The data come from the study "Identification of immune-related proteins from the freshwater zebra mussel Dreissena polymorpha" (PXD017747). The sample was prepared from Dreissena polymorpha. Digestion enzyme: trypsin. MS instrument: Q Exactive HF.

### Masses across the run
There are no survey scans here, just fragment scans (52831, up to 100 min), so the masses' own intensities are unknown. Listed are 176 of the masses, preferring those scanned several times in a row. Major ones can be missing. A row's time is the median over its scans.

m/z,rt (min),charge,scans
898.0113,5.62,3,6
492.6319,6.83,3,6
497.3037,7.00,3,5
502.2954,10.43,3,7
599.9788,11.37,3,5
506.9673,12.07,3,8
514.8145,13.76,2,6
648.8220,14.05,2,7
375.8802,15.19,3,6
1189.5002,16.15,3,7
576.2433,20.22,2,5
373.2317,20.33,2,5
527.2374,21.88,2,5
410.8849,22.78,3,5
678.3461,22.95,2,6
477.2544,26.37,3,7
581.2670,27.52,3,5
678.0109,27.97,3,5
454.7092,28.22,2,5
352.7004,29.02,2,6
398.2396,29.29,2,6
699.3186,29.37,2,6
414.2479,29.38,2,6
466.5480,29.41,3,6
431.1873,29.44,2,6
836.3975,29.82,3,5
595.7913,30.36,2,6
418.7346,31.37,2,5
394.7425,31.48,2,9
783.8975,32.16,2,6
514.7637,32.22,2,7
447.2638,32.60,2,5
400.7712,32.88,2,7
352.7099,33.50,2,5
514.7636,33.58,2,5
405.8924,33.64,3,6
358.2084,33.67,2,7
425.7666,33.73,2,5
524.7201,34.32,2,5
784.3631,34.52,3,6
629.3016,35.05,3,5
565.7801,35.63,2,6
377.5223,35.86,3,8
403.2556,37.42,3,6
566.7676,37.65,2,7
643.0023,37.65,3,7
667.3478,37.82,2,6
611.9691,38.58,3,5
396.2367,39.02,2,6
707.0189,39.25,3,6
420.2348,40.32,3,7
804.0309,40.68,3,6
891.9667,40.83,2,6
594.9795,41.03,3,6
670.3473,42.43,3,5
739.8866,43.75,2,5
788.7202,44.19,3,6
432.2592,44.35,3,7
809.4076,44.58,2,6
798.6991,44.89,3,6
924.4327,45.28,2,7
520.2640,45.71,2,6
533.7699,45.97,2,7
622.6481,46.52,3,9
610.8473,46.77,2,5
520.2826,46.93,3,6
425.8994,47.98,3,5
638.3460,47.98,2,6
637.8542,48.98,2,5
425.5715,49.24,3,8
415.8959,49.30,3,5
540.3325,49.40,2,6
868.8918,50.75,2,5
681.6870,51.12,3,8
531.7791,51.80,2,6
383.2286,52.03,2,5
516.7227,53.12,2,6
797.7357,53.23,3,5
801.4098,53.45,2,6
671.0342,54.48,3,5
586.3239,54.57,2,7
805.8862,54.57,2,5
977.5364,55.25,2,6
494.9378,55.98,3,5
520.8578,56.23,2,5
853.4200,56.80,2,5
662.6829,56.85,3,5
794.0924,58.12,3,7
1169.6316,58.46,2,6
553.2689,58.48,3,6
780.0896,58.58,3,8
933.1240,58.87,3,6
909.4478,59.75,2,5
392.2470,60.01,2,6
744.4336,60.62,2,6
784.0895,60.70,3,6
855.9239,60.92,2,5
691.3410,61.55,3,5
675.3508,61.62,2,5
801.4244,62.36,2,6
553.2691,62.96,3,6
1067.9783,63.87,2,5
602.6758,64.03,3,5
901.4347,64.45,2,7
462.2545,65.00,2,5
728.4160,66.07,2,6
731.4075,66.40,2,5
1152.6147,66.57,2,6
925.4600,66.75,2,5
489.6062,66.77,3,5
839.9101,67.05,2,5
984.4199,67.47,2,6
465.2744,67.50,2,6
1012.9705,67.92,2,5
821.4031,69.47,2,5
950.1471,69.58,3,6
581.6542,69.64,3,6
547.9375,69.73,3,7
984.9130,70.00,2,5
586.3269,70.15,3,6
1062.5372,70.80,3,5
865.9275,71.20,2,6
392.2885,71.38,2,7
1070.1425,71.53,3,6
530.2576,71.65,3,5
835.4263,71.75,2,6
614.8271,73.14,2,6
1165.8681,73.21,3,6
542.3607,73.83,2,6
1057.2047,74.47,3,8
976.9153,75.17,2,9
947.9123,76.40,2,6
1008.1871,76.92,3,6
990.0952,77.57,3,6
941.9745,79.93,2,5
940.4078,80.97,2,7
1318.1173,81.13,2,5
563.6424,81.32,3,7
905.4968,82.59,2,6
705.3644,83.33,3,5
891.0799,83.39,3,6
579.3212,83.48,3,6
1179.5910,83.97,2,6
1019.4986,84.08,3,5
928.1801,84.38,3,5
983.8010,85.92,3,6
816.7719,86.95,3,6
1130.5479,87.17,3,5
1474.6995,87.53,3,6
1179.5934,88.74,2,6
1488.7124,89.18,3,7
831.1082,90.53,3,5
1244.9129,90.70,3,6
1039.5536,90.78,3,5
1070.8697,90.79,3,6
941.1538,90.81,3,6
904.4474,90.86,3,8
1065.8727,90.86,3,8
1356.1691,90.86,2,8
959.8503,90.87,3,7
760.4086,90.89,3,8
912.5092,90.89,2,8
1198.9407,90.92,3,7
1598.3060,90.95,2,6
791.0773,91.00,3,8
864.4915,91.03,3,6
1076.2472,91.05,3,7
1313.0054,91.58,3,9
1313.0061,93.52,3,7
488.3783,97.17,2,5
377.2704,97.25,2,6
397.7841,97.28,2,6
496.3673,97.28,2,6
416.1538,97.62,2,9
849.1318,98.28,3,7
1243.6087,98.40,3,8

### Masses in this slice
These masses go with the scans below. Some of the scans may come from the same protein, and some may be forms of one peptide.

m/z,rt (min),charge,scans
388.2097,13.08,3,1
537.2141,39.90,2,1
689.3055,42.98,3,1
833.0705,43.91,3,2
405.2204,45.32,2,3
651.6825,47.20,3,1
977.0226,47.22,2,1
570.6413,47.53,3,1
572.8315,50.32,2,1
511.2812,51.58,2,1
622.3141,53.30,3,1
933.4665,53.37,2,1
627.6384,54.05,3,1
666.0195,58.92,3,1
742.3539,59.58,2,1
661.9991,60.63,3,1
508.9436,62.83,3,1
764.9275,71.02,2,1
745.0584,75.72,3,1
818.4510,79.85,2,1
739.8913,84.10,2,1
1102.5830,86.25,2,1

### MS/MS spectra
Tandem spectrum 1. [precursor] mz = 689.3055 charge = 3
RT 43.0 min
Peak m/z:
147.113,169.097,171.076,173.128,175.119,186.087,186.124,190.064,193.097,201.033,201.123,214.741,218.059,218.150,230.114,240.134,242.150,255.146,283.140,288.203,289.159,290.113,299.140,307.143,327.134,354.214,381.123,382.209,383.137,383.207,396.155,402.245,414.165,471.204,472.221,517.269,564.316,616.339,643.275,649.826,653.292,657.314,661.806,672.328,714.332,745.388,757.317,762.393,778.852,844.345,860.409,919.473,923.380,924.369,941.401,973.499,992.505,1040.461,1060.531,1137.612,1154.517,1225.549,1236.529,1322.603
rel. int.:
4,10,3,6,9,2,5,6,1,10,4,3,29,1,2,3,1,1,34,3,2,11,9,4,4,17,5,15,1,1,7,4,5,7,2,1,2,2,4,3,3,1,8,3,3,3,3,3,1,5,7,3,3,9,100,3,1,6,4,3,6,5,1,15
Ions assigned:
y1 +R: 175.119
y2 +N: 289.159
y5 +GC(+57.02)H: 643.275
y6 +N: 757.317
y7 +S: 844.345
y8 +P: 941.401
y8 2+: 471.204
y9 +V: 1040.461
y10 +N: 1154.517
y11 +A: 1225.549
y12 +P: 1322.603
y12 2+: 661.806
b2 +GC(+57.02): 218.059
b3 +Y: 381.123
y7-NH3 2+: 414.165
y8-NH3: 924.369
y12-NH3 2+: 653.292
a2: 190.064
internal-PA: 169.097
internal-SL-CO: 173.128
internal-AN: 186.087
internal-SL: 201.123
internal-PAN: 283.140
internal-YY-CO: 299.140
internal-YY: 327.134
internal-PANV: 382.209
Candidates:
- GC(+57.02)YYSLPANVPSNGC(+57.02)HNR - confident, 99%

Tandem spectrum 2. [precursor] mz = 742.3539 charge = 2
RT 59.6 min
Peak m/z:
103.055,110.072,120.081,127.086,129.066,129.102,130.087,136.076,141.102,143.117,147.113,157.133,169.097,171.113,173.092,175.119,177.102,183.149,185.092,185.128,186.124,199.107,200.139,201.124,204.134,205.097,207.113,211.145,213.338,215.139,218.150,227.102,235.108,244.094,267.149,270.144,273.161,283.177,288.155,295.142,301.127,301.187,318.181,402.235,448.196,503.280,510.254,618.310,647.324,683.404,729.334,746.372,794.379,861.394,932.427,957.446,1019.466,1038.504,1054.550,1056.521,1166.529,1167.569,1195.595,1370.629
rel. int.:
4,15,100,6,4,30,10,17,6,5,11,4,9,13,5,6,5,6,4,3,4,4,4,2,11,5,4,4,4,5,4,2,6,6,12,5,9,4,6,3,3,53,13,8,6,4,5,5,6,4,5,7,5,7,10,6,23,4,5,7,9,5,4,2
Ions assigned:
y1 +K: 147.113
y2 +G: 204.134
y3 +P: 301.187
y4 +T: 402.235
y5 +T: 503.280
y6 +D: 618.310
y7 +Q: 746.372
y8 +D: 861.394
y9 +A: 932.427
y10 +S: 1019.466
y11 +F: 1166.529
y13 +GF: 1370.629
b2 +IG: 171.113
b3 +F: 318.181
y1-H2O: 129.102
y1-NH3: 130.087
y2-H2O: 186.124
y3-H2O: 283.177
y7-NH3: 729.334
a2: 143.117
internal-GF-CO: 177.102
internal-TP: 199.107
internal-GF: 205.097
internal-FS-CO: 207.113
internal-FS: 235.108
internal-DQ: 244.094
internal-FF-CO: 267.149
internal-FF: 295.142
F immonium: 120.081
Candidates:
- IGFFSADQDTTPGK - confident, 99%

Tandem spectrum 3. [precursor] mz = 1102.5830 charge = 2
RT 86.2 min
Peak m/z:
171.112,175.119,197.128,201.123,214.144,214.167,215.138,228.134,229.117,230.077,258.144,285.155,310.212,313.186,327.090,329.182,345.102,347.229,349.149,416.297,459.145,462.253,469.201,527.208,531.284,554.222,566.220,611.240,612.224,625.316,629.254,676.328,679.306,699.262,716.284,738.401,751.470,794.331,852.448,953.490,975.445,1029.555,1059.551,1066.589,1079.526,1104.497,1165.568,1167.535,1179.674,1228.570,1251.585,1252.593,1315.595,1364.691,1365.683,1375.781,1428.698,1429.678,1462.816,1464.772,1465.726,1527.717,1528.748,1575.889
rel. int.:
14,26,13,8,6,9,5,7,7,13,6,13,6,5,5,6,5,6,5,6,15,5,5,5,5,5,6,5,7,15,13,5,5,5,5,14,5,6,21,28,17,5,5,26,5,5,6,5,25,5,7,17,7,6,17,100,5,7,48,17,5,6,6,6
Ions assigned:
y3 +SIK: 347.229
y4 +D: 462.253
y5 +Y: 625.316
y6 +L: 738.401
y7 +N: 852.448
y8 +T: 953.490
y9 +L: 1066.589
y10 +L: 1179.674
y12 +PV: 1375.781
y13 +S: 1462.816
y14 +L: 1575.889
b2 +GI: 171.112
b3 +N: 285.155
b7: 629.254
b7-H2O: 611.240
b7-NH3: 612.224
internal-PV: 197.128
internal-LS: 201.123
internal-LT: 215.138
internal-IN: 228.134
internal-DL: 229.117
internal-ND: 230.077
internal-PVL: 310.212
internal-LTN: 329.182
internal-DGGD: 345.102
Candidates:
- GINDGGDLSPVLLTNLYDSIK - fairly confident, 90%

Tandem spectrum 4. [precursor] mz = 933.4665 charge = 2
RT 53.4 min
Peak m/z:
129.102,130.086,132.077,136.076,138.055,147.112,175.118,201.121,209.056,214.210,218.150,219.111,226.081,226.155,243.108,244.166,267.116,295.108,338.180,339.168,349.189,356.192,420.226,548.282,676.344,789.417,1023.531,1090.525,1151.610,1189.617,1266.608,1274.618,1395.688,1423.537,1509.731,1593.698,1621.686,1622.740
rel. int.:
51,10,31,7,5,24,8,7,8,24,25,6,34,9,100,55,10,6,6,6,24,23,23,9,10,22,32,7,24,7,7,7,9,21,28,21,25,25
Ions assigned:
y1 +K: 147.112
y2 +A: 218.150
y3 +M: 349.189
y4 +A: 420.226
y5 +Q: 548.282
y6 +Q: 676.344
y7 +L: 789.417
y9 +SF: 1023.531
y10 +K: 1151.610
y12 +ED: 1395.688
y13 +N: 1509.731
b2 +NQ: 243.108
b3 +I: 356.192
y1-H2O: 129.102
y1-NH3: 130.086
y2-NH3: 201.121
b2-NH3: 226.081
b3-H2O: 338.180
b3-NH3: 339.168
Candidates:
- NQINEDKSFLQQAMAK via the M+1 peak - confident, 99%

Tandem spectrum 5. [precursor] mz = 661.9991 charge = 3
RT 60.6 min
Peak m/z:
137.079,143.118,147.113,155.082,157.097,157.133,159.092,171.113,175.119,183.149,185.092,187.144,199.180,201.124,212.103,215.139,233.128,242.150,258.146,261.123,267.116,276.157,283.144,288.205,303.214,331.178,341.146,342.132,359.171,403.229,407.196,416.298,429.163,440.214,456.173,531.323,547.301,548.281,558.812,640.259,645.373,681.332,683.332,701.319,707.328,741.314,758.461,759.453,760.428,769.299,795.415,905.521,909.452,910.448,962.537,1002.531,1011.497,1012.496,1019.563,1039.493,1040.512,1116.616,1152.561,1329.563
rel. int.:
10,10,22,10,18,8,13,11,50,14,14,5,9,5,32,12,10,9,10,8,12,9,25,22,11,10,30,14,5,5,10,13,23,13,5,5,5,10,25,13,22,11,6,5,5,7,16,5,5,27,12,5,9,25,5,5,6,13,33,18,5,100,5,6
Ions assigned:
y1 +R: 175.119
y2 +K: 303.214
y3 +I: 416.298
y4 +D: 531.323
y5 +N: 645.373
y7 +FL: 905.521
y8 +G: 962.537
y9 +G: 1019.563
y10 +P: 1116.616
y10 2+: 558.812
b2 +SP: 185.092
b4 +ED: 429.163
b6 +PN: 640.259
b7 +E: 769.299
y9-NH3: 1002.531
a2: 157.097
internal-PG: 155.082
internal-PN: 212.103
internal-PNE: 341.146
internal-PED: 342.132
internal-PGGF: 359.171
internal-PNEV: 440.214
internal-EDPN: 456.173
Candidates:
- SPEDPNEVPGGFLNDIKR - confident, 99%

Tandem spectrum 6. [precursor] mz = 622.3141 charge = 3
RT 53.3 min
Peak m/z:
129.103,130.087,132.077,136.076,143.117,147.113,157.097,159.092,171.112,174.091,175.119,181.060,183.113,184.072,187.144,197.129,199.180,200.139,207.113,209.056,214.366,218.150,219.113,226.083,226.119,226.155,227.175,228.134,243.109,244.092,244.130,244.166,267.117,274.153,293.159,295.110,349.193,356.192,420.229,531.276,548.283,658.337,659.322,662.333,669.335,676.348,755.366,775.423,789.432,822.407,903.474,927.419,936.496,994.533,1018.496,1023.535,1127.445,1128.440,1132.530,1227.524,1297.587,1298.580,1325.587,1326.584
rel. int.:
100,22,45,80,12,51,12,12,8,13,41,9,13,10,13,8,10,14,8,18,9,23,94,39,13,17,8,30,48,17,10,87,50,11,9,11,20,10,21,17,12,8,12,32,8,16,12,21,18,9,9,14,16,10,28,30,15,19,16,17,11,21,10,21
Ions assigned:
y1 +K: 147.113
y2 +A: 218.150
y3 +M: 349.193
y4 +A: 420.229
y5 +Q: 548.283
y6 +Q: 676.348
y7 +L: 789.432
y8 +F: 936.496
y9 +S: 1023.535
y13 2+: 755.366
b2 +NQ: 243.109
b3 +I: 356.192
b11 2+: 659.322
y1-H2O: 129.103
y1-NH3: 130.087
y2-H2O: 200.139
b2-NH3: 226.083
Candidates:
- NQINEDKSFLQQAMAK - confident, 99%

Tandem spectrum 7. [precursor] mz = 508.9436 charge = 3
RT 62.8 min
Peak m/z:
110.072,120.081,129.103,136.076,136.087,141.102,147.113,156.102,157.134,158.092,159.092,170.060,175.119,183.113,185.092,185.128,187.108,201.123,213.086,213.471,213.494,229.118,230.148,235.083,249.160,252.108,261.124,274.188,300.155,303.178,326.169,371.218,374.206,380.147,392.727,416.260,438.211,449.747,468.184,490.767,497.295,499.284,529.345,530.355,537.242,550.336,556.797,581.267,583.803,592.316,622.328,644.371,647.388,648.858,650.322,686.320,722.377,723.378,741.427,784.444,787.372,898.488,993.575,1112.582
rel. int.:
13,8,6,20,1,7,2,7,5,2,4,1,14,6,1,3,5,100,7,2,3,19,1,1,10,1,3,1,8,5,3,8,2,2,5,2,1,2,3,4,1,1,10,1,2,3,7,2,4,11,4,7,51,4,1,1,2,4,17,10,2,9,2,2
Ions assigned:
y1 +R: 175.119
y2 +V: 274.188
y4 +YI: 550.336
y5 +P: 647.388
y6 +H: 784.444
y6 2+: 392.727
y7 +N: 898.488
y7 2+: 449.747
y8 2+ +V: 499.284
y9 +D: 1112.582
y9 2+: 556.797
y10 2+ +A: 592.316
y11 2+ +L: 648.858
b2 +DI: 229.118
y1-NH3: 158.092
y8-NH3 2+: 490.767
y10-NH3 2+: 583.803
a2: 201.123
internal-LA-CO: 157.134
internal-LA: 185.128
internal-NH: 252.108
internal-PY: 261.124
internal-LAD: 300.155
internal-PYI: 374.206
H immonium: 110.072
Y immonium: 136.076
Candidates:
- DILADVNHPYIVR - confident, 99%

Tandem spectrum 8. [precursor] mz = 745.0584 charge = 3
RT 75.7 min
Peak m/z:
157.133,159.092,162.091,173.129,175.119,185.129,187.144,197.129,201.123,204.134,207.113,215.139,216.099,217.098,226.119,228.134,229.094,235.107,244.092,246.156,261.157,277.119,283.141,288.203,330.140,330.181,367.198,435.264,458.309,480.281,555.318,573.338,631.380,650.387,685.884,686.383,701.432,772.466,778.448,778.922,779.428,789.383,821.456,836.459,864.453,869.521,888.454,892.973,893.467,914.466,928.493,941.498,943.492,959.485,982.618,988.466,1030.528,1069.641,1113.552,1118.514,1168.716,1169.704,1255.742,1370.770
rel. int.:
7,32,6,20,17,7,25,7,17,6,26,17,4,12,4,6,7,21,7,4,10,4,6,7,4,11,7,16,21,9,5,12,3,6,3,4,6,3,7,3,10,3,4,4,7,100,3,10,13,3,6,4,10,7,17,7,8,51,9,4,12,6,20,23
Ions assigned:
y1 +R: 175.119
y2 +A: 246.156
y4 +LV: 458.309
y5 +D: 573.338
y6 +K: 701.432
y7 +A: 772.466
y8 +P: 869.521
y8 2+: 435.264
y9 +L: 982.618
y10 +S: 1069.641
y11 +V: 1168.716
y12 +S: 1255.742
y13 +D: 1370.770
y13 2+: 685.884
y14 2+ +W: 778.922
y16 2+ +GN: 864.453
y17 2+ +G: 892.973
y18 2+ +T: 943.492
b2 +FS: 235.107
y5-H2O: 555.318
b2-H2O: 217.098
b3-H2O: 330.181
a2: 207.113
internal-SL-CO: 173.129
internal-LT-CO: 187.144
internal-LT-H2O: 197.129
internal-SL: 201.123
internal-LT: 215.139
internal-TGG: 216.099
internal-GGN: 229.094
internal-TGGN: 330.140
W immonium: 159.092
y13 2+ isotope: 686.383
y17 2+ isotope: 893.467
Candidates:
- FSLTGGNWDSVSLPAKDLVAR - confident, 99%

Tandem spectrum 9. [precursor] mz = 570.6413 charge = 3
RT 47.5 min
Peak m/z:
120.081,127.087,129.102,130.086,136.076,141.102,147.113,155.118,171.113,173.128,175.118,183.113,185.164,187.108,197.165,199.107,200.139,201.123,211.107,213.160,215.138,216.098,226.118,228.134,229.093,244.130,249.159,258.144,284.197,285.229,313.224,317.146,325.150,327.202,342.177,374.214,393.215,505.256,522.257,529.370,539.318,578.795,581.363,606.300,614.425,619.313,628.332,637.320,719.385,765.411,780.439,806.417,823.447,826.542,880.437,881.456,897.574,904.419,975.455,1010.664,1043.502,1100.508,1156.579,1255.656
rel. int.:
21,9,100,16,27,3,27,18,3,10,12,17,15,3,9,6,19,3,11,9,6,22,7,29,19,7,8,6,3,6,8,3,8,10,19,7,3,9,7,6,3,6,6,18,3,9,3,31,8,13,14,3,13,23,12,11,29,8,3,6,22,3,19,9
Ions assigned:
y1 +K: 147.113
y5: 637.320
y6 +K: 765.411
y7 +D: 880.437
y8 +Y: 1043.502
y8 2+: 522.257
y9 +L: 1156.579
y9 2+: 578.795
y10 +V: 1255.656
y10 2+: 628.332
b2 +LN: 228.134
b3 +N: 342.177
y1-H2O: 129.102
y1-NH3: 130.086
y2-H2O: 258.144
y5-H2O: 619.313
b2-NH3: 211.107
b3-NH3: 325.150
a2: 200.139
internal-NLV: 327.202
Y immonium: 136.076
Candidates:
- LNNLVLYDKPTYEK - confident, 99%

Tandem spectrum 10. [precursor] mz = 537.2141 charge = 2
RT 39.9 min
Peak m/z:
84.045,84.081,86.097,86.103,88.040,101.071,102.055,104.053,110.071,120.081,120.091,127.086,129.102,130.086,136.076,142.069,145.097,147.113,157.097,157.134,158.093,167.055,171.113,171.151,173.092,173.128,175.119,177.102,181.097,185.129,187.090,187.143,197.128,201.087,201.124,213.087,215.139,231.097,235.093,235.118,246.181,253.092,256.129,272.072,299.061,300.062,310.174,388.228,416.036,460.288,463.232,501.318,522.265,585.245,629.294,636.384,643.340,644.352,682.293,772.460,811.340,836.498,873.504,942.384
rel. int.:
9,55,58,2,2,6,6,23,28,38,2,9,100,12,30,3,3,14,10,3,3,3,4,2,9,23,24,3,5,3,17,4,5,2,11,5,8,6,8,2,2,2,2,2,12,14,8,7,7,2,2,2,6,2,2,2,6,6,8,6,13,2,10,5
Ions assigned:
y1 +R: 175.119
y4 +FAE: 522.265
y5 +C(+57.02): 682.293
y6 +E: 811.340
y7 +M: 942.384
y1-NH3: 158.093
a2: 235.093
E-H2O immonium: 84.045
E immonium: 102.055
M immonium: 104.053
F immonium: 120.081
Candidates:
- MMEC(+57.02)FAER - confident, 99%

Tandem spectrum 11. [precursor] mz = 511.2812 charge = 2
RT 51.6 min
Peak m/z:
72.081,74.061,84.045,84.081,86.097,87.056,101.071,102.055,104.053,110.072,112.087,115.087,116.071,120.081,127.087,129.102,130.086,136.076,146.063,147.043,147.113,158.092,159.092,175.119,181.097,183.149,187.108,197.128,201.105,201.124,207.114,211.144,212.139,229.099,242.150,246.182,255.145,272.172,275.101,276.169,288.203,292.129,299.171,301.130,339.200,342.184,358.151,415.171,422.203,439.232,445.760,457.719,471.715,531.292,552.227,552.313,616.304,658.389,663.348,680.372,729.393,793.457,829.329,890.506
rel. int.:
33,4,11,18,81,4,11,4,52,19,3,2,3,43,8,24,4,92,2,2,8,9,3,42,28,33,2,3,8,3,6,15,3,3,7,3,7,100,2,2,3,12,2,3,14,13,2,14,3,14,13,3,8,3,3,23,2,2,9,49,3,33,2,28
Ions assigned:
y1 +R: 175.119
y2 +T: 276.169
y3 +Y: 439.232
y4 +I: 552.313
y5 +Q: 680.372
y6 +L: 793.457
y7 +P: 890.506
y7 2+: 445.760
b2 +MP: 229.099
b3 +L: 342.184
y1-NH3: 158.092
y3-NH3: 422.203
y5-NH3: 663.348
a2: 201.105
internal-PL-CO: 183.149
internal-PL: 211.144
internal-LQ: 242.150
internal-PLQ: 339.200
T immonium: 74.061
Q-NH3 immonium: 84.045
L/I immonium: 86.097
Q immonium: 101.071
M immonium: 104.053
R-NH3 immonium: 112.087
Y immonium: 136.076
Candidates:
- MPLQIYTR - confident, 99%

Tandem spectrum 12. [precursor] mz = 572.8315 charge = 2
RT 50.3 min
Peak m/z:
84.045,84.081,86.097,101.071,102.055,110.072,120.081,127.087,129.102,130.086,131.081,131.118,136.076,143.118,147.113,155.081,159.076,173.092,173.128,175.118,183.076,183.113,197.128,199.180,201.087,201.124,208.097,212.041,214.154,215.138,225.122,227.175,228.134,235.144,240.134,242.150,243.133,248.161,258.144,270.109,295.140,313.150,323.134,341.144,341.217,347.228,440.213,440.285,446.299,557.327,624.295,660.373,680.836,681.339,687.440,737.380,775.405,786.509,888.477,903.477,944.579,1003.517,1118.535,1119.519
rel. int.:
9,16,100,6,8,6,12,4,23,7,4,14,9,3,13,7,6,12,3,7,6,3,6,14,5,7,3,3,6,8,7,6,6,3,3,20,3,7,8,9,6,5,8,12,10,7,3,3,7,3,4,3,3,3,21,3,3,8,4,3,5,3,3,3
Ions assigned:
y1 +K: 147.113
y2 +T: 248.161
y3 +V: 347.228
y4 +V: 446.299
y6 +LQ: 687.440
y7 +V: 786.509
y9 +SA: 944.579
b2 +EA: 201.087
y1-H2O: 129.102
y1-NH3: 130.086
y5-NH3: 557.327
b2-H2O: 183.076
b3-H2O: 270.109
b4-H2O: 341.144
b5-H2O: 440.213
a1: 102.055
a2: 173.092
internal-AS-CO: 131.081
internal-AS: 159.076
internal-VT-CO: 173.128
internal-VT-H2O: 183.113
internal-VT: 201.124
internal-LQ-CO: 214.154
internal-QV: 228.134
internal-SAV-H2O: 240.134
internal-LQ: 242.150
internal-SAV: 258.144
internal-VLQ: 341.217
internal-VLQV: 440.285
E-H2O immonium: 84.045
K-NH3 immonium: 84.081
L/I immonium: 86.097
Q immonium: 101.071
Candidates:
- EASAVLQVVTK - confident, 99%

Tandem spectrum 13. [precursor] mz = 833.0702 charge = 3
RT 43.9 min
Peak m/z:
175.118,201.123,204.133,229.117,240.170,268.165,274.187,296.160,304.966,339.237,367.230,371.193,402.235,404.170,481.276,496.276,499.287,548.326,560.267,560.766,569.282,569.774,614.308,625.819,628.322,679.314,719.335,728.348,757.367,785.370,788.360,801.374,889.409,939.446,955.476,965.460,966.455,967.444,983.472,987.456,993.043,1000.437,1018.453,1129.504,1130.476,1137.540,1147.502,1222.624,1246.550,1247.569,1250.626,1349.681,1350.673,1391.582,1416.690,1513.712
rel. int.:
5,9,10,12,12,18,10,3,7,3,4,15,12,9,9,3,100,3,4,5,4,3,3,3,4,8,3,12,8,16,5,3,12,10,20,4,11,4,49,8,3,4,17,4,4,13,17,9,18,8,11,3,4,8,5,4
Ions assigned:
y2 +GK: 204.133
y4 +PT: 402.235
y5 +P: 499.287
y6 +E: 628.322
y7 +C(+57.02): 788.360
y8 +T: 889.409
y9 +E: 1018.453
y10 +E: 1147.502
y11 +V: 1246.550
y13 +GI: 1416.690
y14 +P: 1513.712
y14 2+: 757.367
b3 +C(+57.02)SR: 404.170
b5 +PI: 614.308
b6 +N: 728.348
b7 +G: 785.370
b9 +PT: 983.472
b11 +PG: 1137.540
b11 2+: 569.282
b12 +I: 1250.626
b12 2+: 625.819
b13 +V: 1349.681
y5-H2O: 481.276
y9-H2O: 1000.437
y10-H2O: 1129.504
y10-NH3: 1130.476
b9-H2O: 965.460
b9-NH3: 966.455
b11-H2O 2+: 560.267
b11-NH3 2+: 560.766
a9: 955.476
internal-VE-CO: 201.123
internal-VE: 229.117
internal-PGI: 268.165
internal-PTP: 296.160
internal-PGIVE: 496.276
b13 isotope: 1350.673
Candidates:
- C(+57.02)SRPINGPTPGIVEETC(+57.02)EPPTGK via the M+1 peak - confident, 99%

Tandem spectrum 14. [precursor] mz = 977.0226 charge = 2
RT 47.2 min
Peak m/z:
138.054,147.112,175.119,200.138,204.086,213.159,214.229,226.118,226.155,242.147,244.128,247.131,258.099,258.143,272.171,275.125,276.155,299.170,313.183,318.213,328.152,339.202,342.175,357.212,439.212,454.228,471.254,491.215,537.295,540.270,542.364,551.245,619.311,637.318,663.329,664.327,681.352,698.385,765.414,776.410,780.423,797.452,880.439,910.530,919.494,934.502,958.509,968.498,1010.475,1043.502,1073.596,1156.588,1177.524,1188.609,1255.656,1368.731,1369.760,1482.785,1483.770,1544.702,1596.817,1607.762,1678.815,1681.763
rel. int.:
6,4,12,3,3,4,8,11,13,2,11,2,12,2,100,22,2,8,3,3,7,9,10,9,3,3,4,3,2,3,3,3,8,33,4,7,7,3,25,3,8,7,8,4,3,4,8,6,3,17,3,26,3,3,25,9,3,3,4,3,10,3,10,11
Compared with scan 9, this peptide measures about 243.13 Da heavier. Shared peaks include scan 9's y1, y5, y6, y7, y8, y9 and y10. Moved by the same mass: that scan's b2 to 471.254 (b4 here).
Ions assigned:
y1 +K: 147.112
y2 +E: 276.155
y3 +Y: 439.212
y4 +T: 540.270
y5 +P: 637.318
y6 +K: 765.414
y7 +D: 880.439
y8 +Y: 1043.502
y9 +L: 1156.588
y10 +V: 1255.656
y11 +L: 1368.731
y12 +N: 1482.785
y13 +N: 1596.817
y15 2+ +KL: 919.494
b2 +DK: 244.128
b3 +L: 357.212
b4 +N: 471.254
b6 +NL: 698.385
b7 +V: 797.452
b8 +L: 910.530
b9 +Y: 1073.596
b9 2+: 537.295
b10 +D: 1188.609
y2-H2O: 258.143
y5-H2O: 619.311
b2-H2O: 226.118
b3-H2O: 339.202
b4-NH3: 454.228
b6-NH3: 681.352
b7-NH3: 780.423
prec-NH3 2+: 968.498
internal-LV: 213.159
internal-KP: 226.155
internal-LNN: 342.175
internal-PTYE: 491.215
Candidates:
- DKLNNLVLYDKPTYEK - confident, 99%

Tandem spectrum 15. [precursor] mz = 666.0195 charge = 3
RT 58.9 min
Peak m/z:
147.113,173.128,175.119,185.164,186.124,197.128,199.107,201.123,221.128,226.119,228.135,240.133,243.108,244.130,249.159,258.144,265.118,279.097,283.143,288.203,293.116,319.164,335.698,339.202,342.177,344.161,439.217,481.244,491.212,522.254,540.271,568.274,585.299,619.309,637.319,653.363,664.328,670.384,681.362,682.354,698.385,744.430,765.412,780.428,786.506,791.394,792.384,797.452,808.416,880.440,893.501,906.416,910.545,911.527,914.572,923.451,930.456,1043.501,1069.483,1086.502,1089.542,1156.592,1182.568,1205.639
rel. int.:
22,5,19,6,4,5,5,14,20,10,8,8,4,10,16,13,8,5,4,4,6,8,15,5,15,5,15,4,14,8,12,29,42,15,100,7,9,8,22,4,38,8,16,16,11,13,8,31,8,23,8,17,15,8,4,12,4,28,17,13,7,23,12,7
Relative to scan 14, the neutral mass is about 43.01 Da heavier. Shared peaks include that scan's b2, b6, b7, b8, y1, y3, y4 and y5. Moved by the same mass: scan 14's y6 to 808.416, y7 to 923.451, y8 to 1086.502.
Ions assigned:
y1 +K: 147.113
y3 +YE: 439.217
y4 +T: 540.271
y5 +P: 637.319
y5 2+: 319.164
y6 +K(+43.01): 808.416
y7 +D: 923.451
y8 +Y: 1086.502
b2 +DK: 244.130
b5 +LNN: 585.299
b6 +L: 698.385
b7 +V: 797.452
b8 +L: 910.545
y2-H2O: 258.144
y4-H2O: 522.254
y5-H2O: 619.309
y6-NH3: 791.394
y7-NH3: 906.416
y8-NH3: 1069.483
y9-NH3: 1182.568
b2-H2O: 226.119
b3-H2O: 339.202
b5-NH3: 568.274
b6-NH3: 681.362
b7-NH3: 780.428
b8-NH3: 893.501
a6: 670.384
internal-PT: 199.107
internal-LN: 228.135
internal-TY: 265.118
internal-YD: 279.097
internal-YE: 293.116
internal-LNN: 342.177
internal-PTYE: 491.212
Candidates:
- DKLNNLVLYDK(+43.01)PTYEK - fairly confident, 90%

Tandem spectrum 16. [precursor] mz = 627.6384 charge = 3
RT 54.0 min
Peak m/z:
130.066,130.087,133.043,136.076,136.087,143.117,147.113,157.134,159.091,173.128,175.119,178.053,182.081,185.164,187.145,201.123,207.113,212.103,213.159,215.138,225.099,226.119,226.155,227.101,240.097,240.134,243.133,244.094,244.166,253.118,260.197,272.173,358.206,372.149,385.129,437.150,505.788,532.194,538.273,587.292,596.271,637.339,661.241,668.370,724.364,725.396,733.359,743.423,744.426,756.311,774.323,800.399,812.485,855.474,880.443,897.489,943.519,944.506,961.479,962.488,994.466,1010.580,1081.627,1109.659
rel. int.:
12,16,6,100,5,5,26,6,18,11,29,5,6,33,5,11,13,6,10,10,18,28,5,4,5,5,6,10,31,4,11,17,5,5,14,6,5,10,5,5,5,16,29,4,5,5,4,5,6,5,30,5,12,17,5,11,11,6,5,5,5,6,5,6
Ions assigned:
y1 +K: 147.113
y2 +I: 260.197
y3 2+ +I: 187.145
y4 2+ +N: 244.166
y6 +QE: 744.426
y8 +AQ: 943.519
b2 +SH: 225.099
b3 +C(+57.02): 385.129
b4 +F: 532.194
b5 +E: 661.241
b6 +L: 774.323
y1-NH3: 130.087
b6-H2O: 756.311
internal-EL-CO: 215.138
internal-EL: 243.133
internal-EN: 244.094
internal-QEN: 372.149
internal-C(+57.02)FE: 437.150
C(cam) immonium: 133.043
Y immonium: 136.076
Candidates:
- SHC(+57.02)FELYAQQENIIK via the M+1 peak - confident, 98%

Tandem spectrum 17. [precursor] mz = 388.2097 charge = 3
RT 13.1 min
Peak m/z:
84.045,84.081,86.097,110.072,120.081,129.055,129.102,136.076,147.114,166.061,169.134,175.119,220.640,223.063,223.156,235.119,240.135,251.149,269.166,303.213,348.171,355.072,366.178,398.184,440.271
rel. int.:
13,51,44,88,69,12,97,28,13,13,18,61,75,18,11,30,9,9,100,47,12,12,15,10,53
Ions assigned:
y1 +R: 175.119
y2 +K: 303.213
y3 +H: 440.271
y3 2+: 220.640
y4 2+ +P: 269.166
b3 +M(+15.99)LH: 398.184
internal-LH-CO: 223.156
internal-PH: 235.119
internal-LH: 251.149
internal-HID: 366.178
K-NH3 immonium: 84.081
L/I immonium: 86.097
H immonium: 110.072
Candidates:
- M(+15.99)LHIDPHKR - fairly confident, 85%
- other - doubtful, 15%

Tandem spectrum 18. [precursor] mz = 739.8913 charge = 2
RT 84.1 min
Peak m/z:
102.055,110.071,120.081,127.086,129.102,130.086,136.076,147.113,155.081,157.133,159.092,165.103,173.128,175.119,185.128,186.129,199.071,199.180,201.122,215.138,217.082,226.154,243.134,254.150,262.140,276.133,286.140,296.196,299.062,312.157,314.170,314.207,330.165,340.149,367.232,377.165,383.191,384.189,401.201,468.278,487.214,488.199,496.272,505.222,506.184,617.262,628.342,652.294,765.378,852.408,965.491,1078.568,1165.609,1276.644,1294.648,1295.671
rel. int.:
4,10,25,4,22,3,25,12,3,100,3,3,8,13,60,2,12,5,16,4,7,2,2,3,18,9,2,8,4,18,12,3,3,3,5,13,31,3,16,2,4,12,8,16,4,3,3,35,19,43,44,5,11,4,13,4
Ions assigned:
y1 +K: 147.113
y2 +D: 262.140
y3 +D: 377.165
y4 +Q: 505.222
y5 +F: 652.294
y6 +L: 765.378
y6 2+: 383.191
y7 +S: 852.408
y8 +L: 965.491
y9 +I: 1078.568
y10 +S: 1165.609
y11 +E: 1294.648
b2 +AI: 185.128
b3 +E: 314.170
b4 +S: 401.201
y1-H2O: 129.102
y1-NH3: 130.086
y4-H2O: 487.214
y4-NH3: 488.199
y11-H2O: 1276.644
b5-H2O: 496.272
a2: 157.133
internal-SI-CO: 173.128
internal-ES-H2O: 199.071
internal-SI: 201.122
internal-IE-CO: 215.138
internal-ES: 217.082
internal-IE: 243.134
internal-FQ: 276.133
internal-SIL-H2O: 296.196
internal-IES-H2O: 312.157
internal-SIL: 314.207
internal-IES: 330.165
internal-FQDD: 506.184
E immonium: 102.055
F immonium: 120.081
b2 isotope: 186.129
Candidates:
- AIESILSLFQDDK - confident, 99%

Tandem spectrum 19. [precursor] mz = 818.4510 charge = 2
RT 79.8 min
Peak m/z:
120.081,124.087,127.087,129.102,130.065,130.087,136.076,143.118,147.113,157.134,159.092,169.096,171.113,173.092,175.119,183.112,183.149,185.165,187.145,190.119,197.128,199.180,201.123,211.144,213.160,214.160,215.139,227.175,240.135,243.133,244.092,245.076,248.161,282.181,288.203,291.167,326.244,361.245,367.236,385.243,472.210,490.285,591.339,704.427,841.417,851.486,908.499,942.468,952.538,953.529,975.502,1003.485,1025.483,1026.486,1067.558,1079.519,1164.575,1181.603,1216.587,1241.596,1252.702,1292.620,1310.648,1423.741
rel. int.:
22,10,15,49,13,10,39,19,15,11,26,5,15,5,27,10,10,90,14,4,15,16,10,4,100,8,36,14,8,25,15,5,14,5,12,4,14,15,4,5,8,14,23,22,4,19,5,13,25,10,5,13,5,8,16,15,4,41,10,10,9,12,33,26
Ions assigned:
y1 +K: 147.113
y2 +T: 248.161
y3 +L: 361.245
y4 +E: 490.285
y5 +T: 591.339
y6 +L: 704.427
y7 +F: 851.486
y8 +T: 952.538
y9 +D: 1067.558
y10 +N: 1181.603
y11 +E: 1310.648
y12 +L: 1423.741
b2 +VL: 213.160
b3 +L: 326.244
y1-H2O: 129.102
y1-NH3: 130.087
y10-NH3: 1164.575
y11-H2O: 1292.620
a2: 185.165
internal-LT-CO: 187.145
internal-LT-H2O: 197.128
internal-LL-CO: 199.180
internal-LT: 215.139
internal-LL: 227.175
internal-LE: 243.133
internal-EN: 244.092
F immonium: 120.081
b2 isotope: 214.160
Candidates:
- VLLENDTFLTELTK - fairly confident, 90%

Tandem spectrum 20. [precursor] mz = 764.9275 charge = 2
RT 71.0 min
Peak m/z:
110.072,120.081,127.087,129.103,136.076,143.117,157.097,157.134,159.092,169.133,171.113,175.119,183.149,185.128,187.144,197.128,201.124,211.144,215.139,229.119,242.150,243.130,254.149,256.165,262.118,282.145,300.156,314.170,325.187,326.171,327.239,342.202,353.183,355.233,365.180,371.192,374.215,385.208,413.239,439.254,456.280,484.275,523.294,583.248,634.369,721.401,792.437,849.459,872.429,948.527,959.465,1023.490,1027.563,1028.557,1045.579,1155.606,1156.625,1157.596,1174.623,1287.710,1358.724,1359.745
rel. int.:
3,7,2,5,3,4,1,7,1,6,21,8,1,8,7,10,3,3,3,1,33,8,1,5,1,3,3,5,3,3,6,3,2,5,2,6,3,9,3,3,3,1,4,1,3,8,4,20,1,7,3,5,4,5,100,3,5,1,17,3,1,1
Ions assigned:
y1 +R: 175.119
y3 +AQ: 374.215
y5 +FL: 634.369
y6 +S: 721.401
y7 +A: 792.437
y8 +G: 849.459
y9 +V: 948.527
y10 +P: 1045.579
y10 2+: 523.294
y11 +E: 1174.623
y12 +L: 1287.710
b2 +VA: 171.113
b3 +A: 242.150
b4 +L: 355.233
b5 +E: 484.275
y10-H2O: 1027.563
y10-NH3: 1028.557
y11-NH3: 1157.596
a2: 143.117
a4: 327.239
a5: 456.280
internal-VG-CO: 129.103
internal-VG: 157.097
internal-AL-CO: 157.134
internal-PV-CO: 169.133
internal-AL: 185.128
internal-PV: 197.128
internal-PVG: 254.149
internal-AAL: 256.165
internal-ALE: 314.170
internal-PVGA: 325.187
internal-EPV: 326.171
internal-AALE: 385.208
internal-LEPV: 439.254
F immonium: 120.081
Candidates:
- VAALEPVGASFLAQR - confident, 99%

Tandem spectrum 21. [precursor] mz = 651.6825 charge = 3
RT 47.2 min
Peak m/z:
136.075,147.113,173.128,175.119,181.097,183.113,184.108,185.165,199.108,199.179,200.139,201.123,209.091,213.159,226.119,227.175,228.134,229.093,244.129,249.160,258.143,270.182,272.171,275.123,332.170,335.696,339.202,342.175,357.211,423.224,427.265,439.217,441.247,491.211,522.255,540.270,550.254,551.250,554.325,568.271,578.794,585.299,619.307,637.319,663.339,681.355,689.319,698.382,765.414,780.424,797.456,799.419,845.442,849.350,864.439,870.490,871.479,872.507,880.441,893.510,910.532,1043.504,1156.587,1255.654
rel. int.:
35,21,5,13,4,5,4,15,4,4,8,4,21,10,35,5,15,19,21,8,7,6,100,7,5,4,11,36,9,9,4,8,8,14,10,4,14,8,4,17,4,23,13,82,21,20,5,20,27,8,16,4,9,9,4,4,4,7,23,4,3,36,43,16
The same neutral mass as scan 14, at another charge and at about the same time. The peaks in common include scan 14's y3, y4, y5, y6, y7, y8, y9 and y10.
Ions assigned:
y1 +K: 147.113
y3 +YE: 439.217
y4 +T: 540.270
y5 +P: 637.319
y6 +K: 765.414
y7 +D: 880.441
y8 +Y: 1043.504
y8 2+: 522.255
y9 +L: 1156.587
y9 2+: 578.794
y10 +V: 1255.654
b2 +DK: 244.129
b3 +L: 357.211
b5 +NN: 585.299
b6 +L: 698.382
b7 +V: 797.456
b8 +L: 910.532
y2-H2O: 258.143
y5-H2O: 619.307
b2-H2O: 226.119
b3-H2O: 339.202
b5-NH3: 568.271
b6-NH3: 681.355
b7-NH3: 780.424
b8-NH3: 893.510
internal-PT-H2O: 181.097
internal-LV-CO: 185.165
internal-PT: 199.108
internal-LN-CO: 200.139
internal-LV: 213.159
internal-LN: 228.134
internal-NN: 229.093
internal-LNN: 342.175
internal-NNLV: 441.247
internal-PTYE: 491.211
Y immonium: 136.075
Candidates:
- DKLNNLVLYDKPTYEK - confident, 99%

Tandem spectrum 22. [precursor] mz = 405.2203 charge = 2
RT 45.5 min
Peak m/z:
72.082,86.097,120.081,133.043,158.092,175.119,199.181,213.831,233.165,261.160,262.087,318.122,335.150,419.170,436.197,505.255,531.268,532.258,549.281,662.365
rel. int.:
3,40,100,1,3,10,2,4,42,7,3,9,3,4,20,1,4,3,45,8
Ions assigned: none made
Candidates: unidentified

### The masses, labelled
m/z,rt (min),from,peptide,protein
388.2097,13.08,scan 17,M(+15.99)LHIDPHKR,Ribosomal protein S6 kinase (A0A9D4I1X2)
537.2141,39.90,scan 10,MMEC(+57.02)FAER,Cytohesin-1 (A0A9D4RKV2)
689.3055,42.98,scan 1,GC(+57.02)YYSLPANVPSNGC(+57.02)HNR,Uncharacterized protein (A0A9D4JV35)
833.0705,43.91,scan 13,C(+57.02)SRPINGPTPGIVEETC(+57.02)EPPTGK via the M+1 peak,Uncharacterized protein (A0A9D4JV35)
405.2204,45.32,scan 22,no label,-
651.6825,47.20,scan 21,DKLNNLVLYDKPTYEK,40S ribosomal protein S25 (A0A9D3YTG2)
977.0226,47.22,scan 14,DKLNNLVLYDKPTYEK,40S ribosomal protein S25 (A0A9D3YTG2)
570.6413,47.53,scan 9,LNNLVLYDKPTYEK,40S ribosomal protein S25 (A0A9D3YTG2)
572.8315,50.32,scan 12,EASAVLQVVTK,Ribosomal protein S6 kinase (A0A9D4I1X2)
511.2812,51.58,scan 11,MPLQIYTR,Uncharacterized protein (A0A9D4JV35)
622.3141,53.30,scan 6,NQINEDKSFLQQAMAK,Uncharacterized protein (A0A9D4JV35)
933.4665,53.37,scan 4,NQINEDKSFLQQAMAK via the M+1 peak,Uncharacterized protein (A0A9D4JV35)
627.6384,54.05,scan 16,SHC(+57.02)FELYAQQENIIK via the M+1 peak,Cytohesin-1 (A0A9D4RKV2)
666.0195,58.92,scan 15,DKLNNLVLYDK(+43.01)PTYEK,40S ribosomal protein S25 (A0A9D3YTG2)
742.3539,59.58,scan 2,IGFFSADQDTTPGK,Probable glutamine--tRNA ligase (A0A9D4GSU7)
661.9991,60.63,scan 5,SPEDPNEVPGGFLNDIKR,Probable glutamine--tRNA ligase (A0A9D4GSU7)
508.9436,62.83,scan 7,DILADVNHPYIVR,Ribosomal protein S6 kinase (A0A9D4I1X2)
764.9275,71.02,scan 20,VAALEPVGASFLAQR,Ribosomal protein S6 kinase (A0A9D4I1X2)
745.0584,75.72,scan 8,FSLTGGNWDSVSLPAKDLVAR,Ribosomal protein S6 kinase (A0A9D4I1X2)
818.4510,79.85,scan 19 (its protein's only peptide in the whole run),VLLENDTFLTELTK,Signal recognition particle 14 kDa protein (A0A9D4KS39) (rests on one peptide)
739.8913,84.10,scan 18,AIESILSLFQDDK,Uncharacterized protein (A0A9D4JV35)
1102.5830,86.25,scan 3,GINDGGDLSPVLLTNLYDSIK,Cytohesin-1 (A0A9D4RKV2)

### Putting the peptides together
- Scans 1, 4, 6, 11, 13 and 18: 5 peptides of Uncharacterized protein (DPMN_123141, A0A9D4JV35). These scans cover residues 43-78 and 98-139 of its 189 residues.
- Scans 2 and 5: 2 peptides of Probable glutamine--tRNA ligase (DPMN_121065, A0A9D4GSU7). These scans cover residues 707-724 and 753-766 of its 782 residues.
- Scans 3, 10 and 16: 3 peptides of Cytohesin-1 (DPMN_035267, A0A9D4RKV2). These scans cover residues 130-137, 186-206 and 291-305 of its 389 residues.
- Scans 7, 8, 12, 17 and 20: 5 peptides of Ribosomal protein S6 kinase (DPMN_046043, A0A9D4I1X2). These scans cover residues 112-124, 509-519, 632-661 and 709-723 of its 735 residues.
- Scans 9, 14, 15 and 21: 2 peptides of 40S ribosomal protein S25 (DPMN_079627, A0A9D3YTG2). These scans cover residues 41-56 of its 117 residues.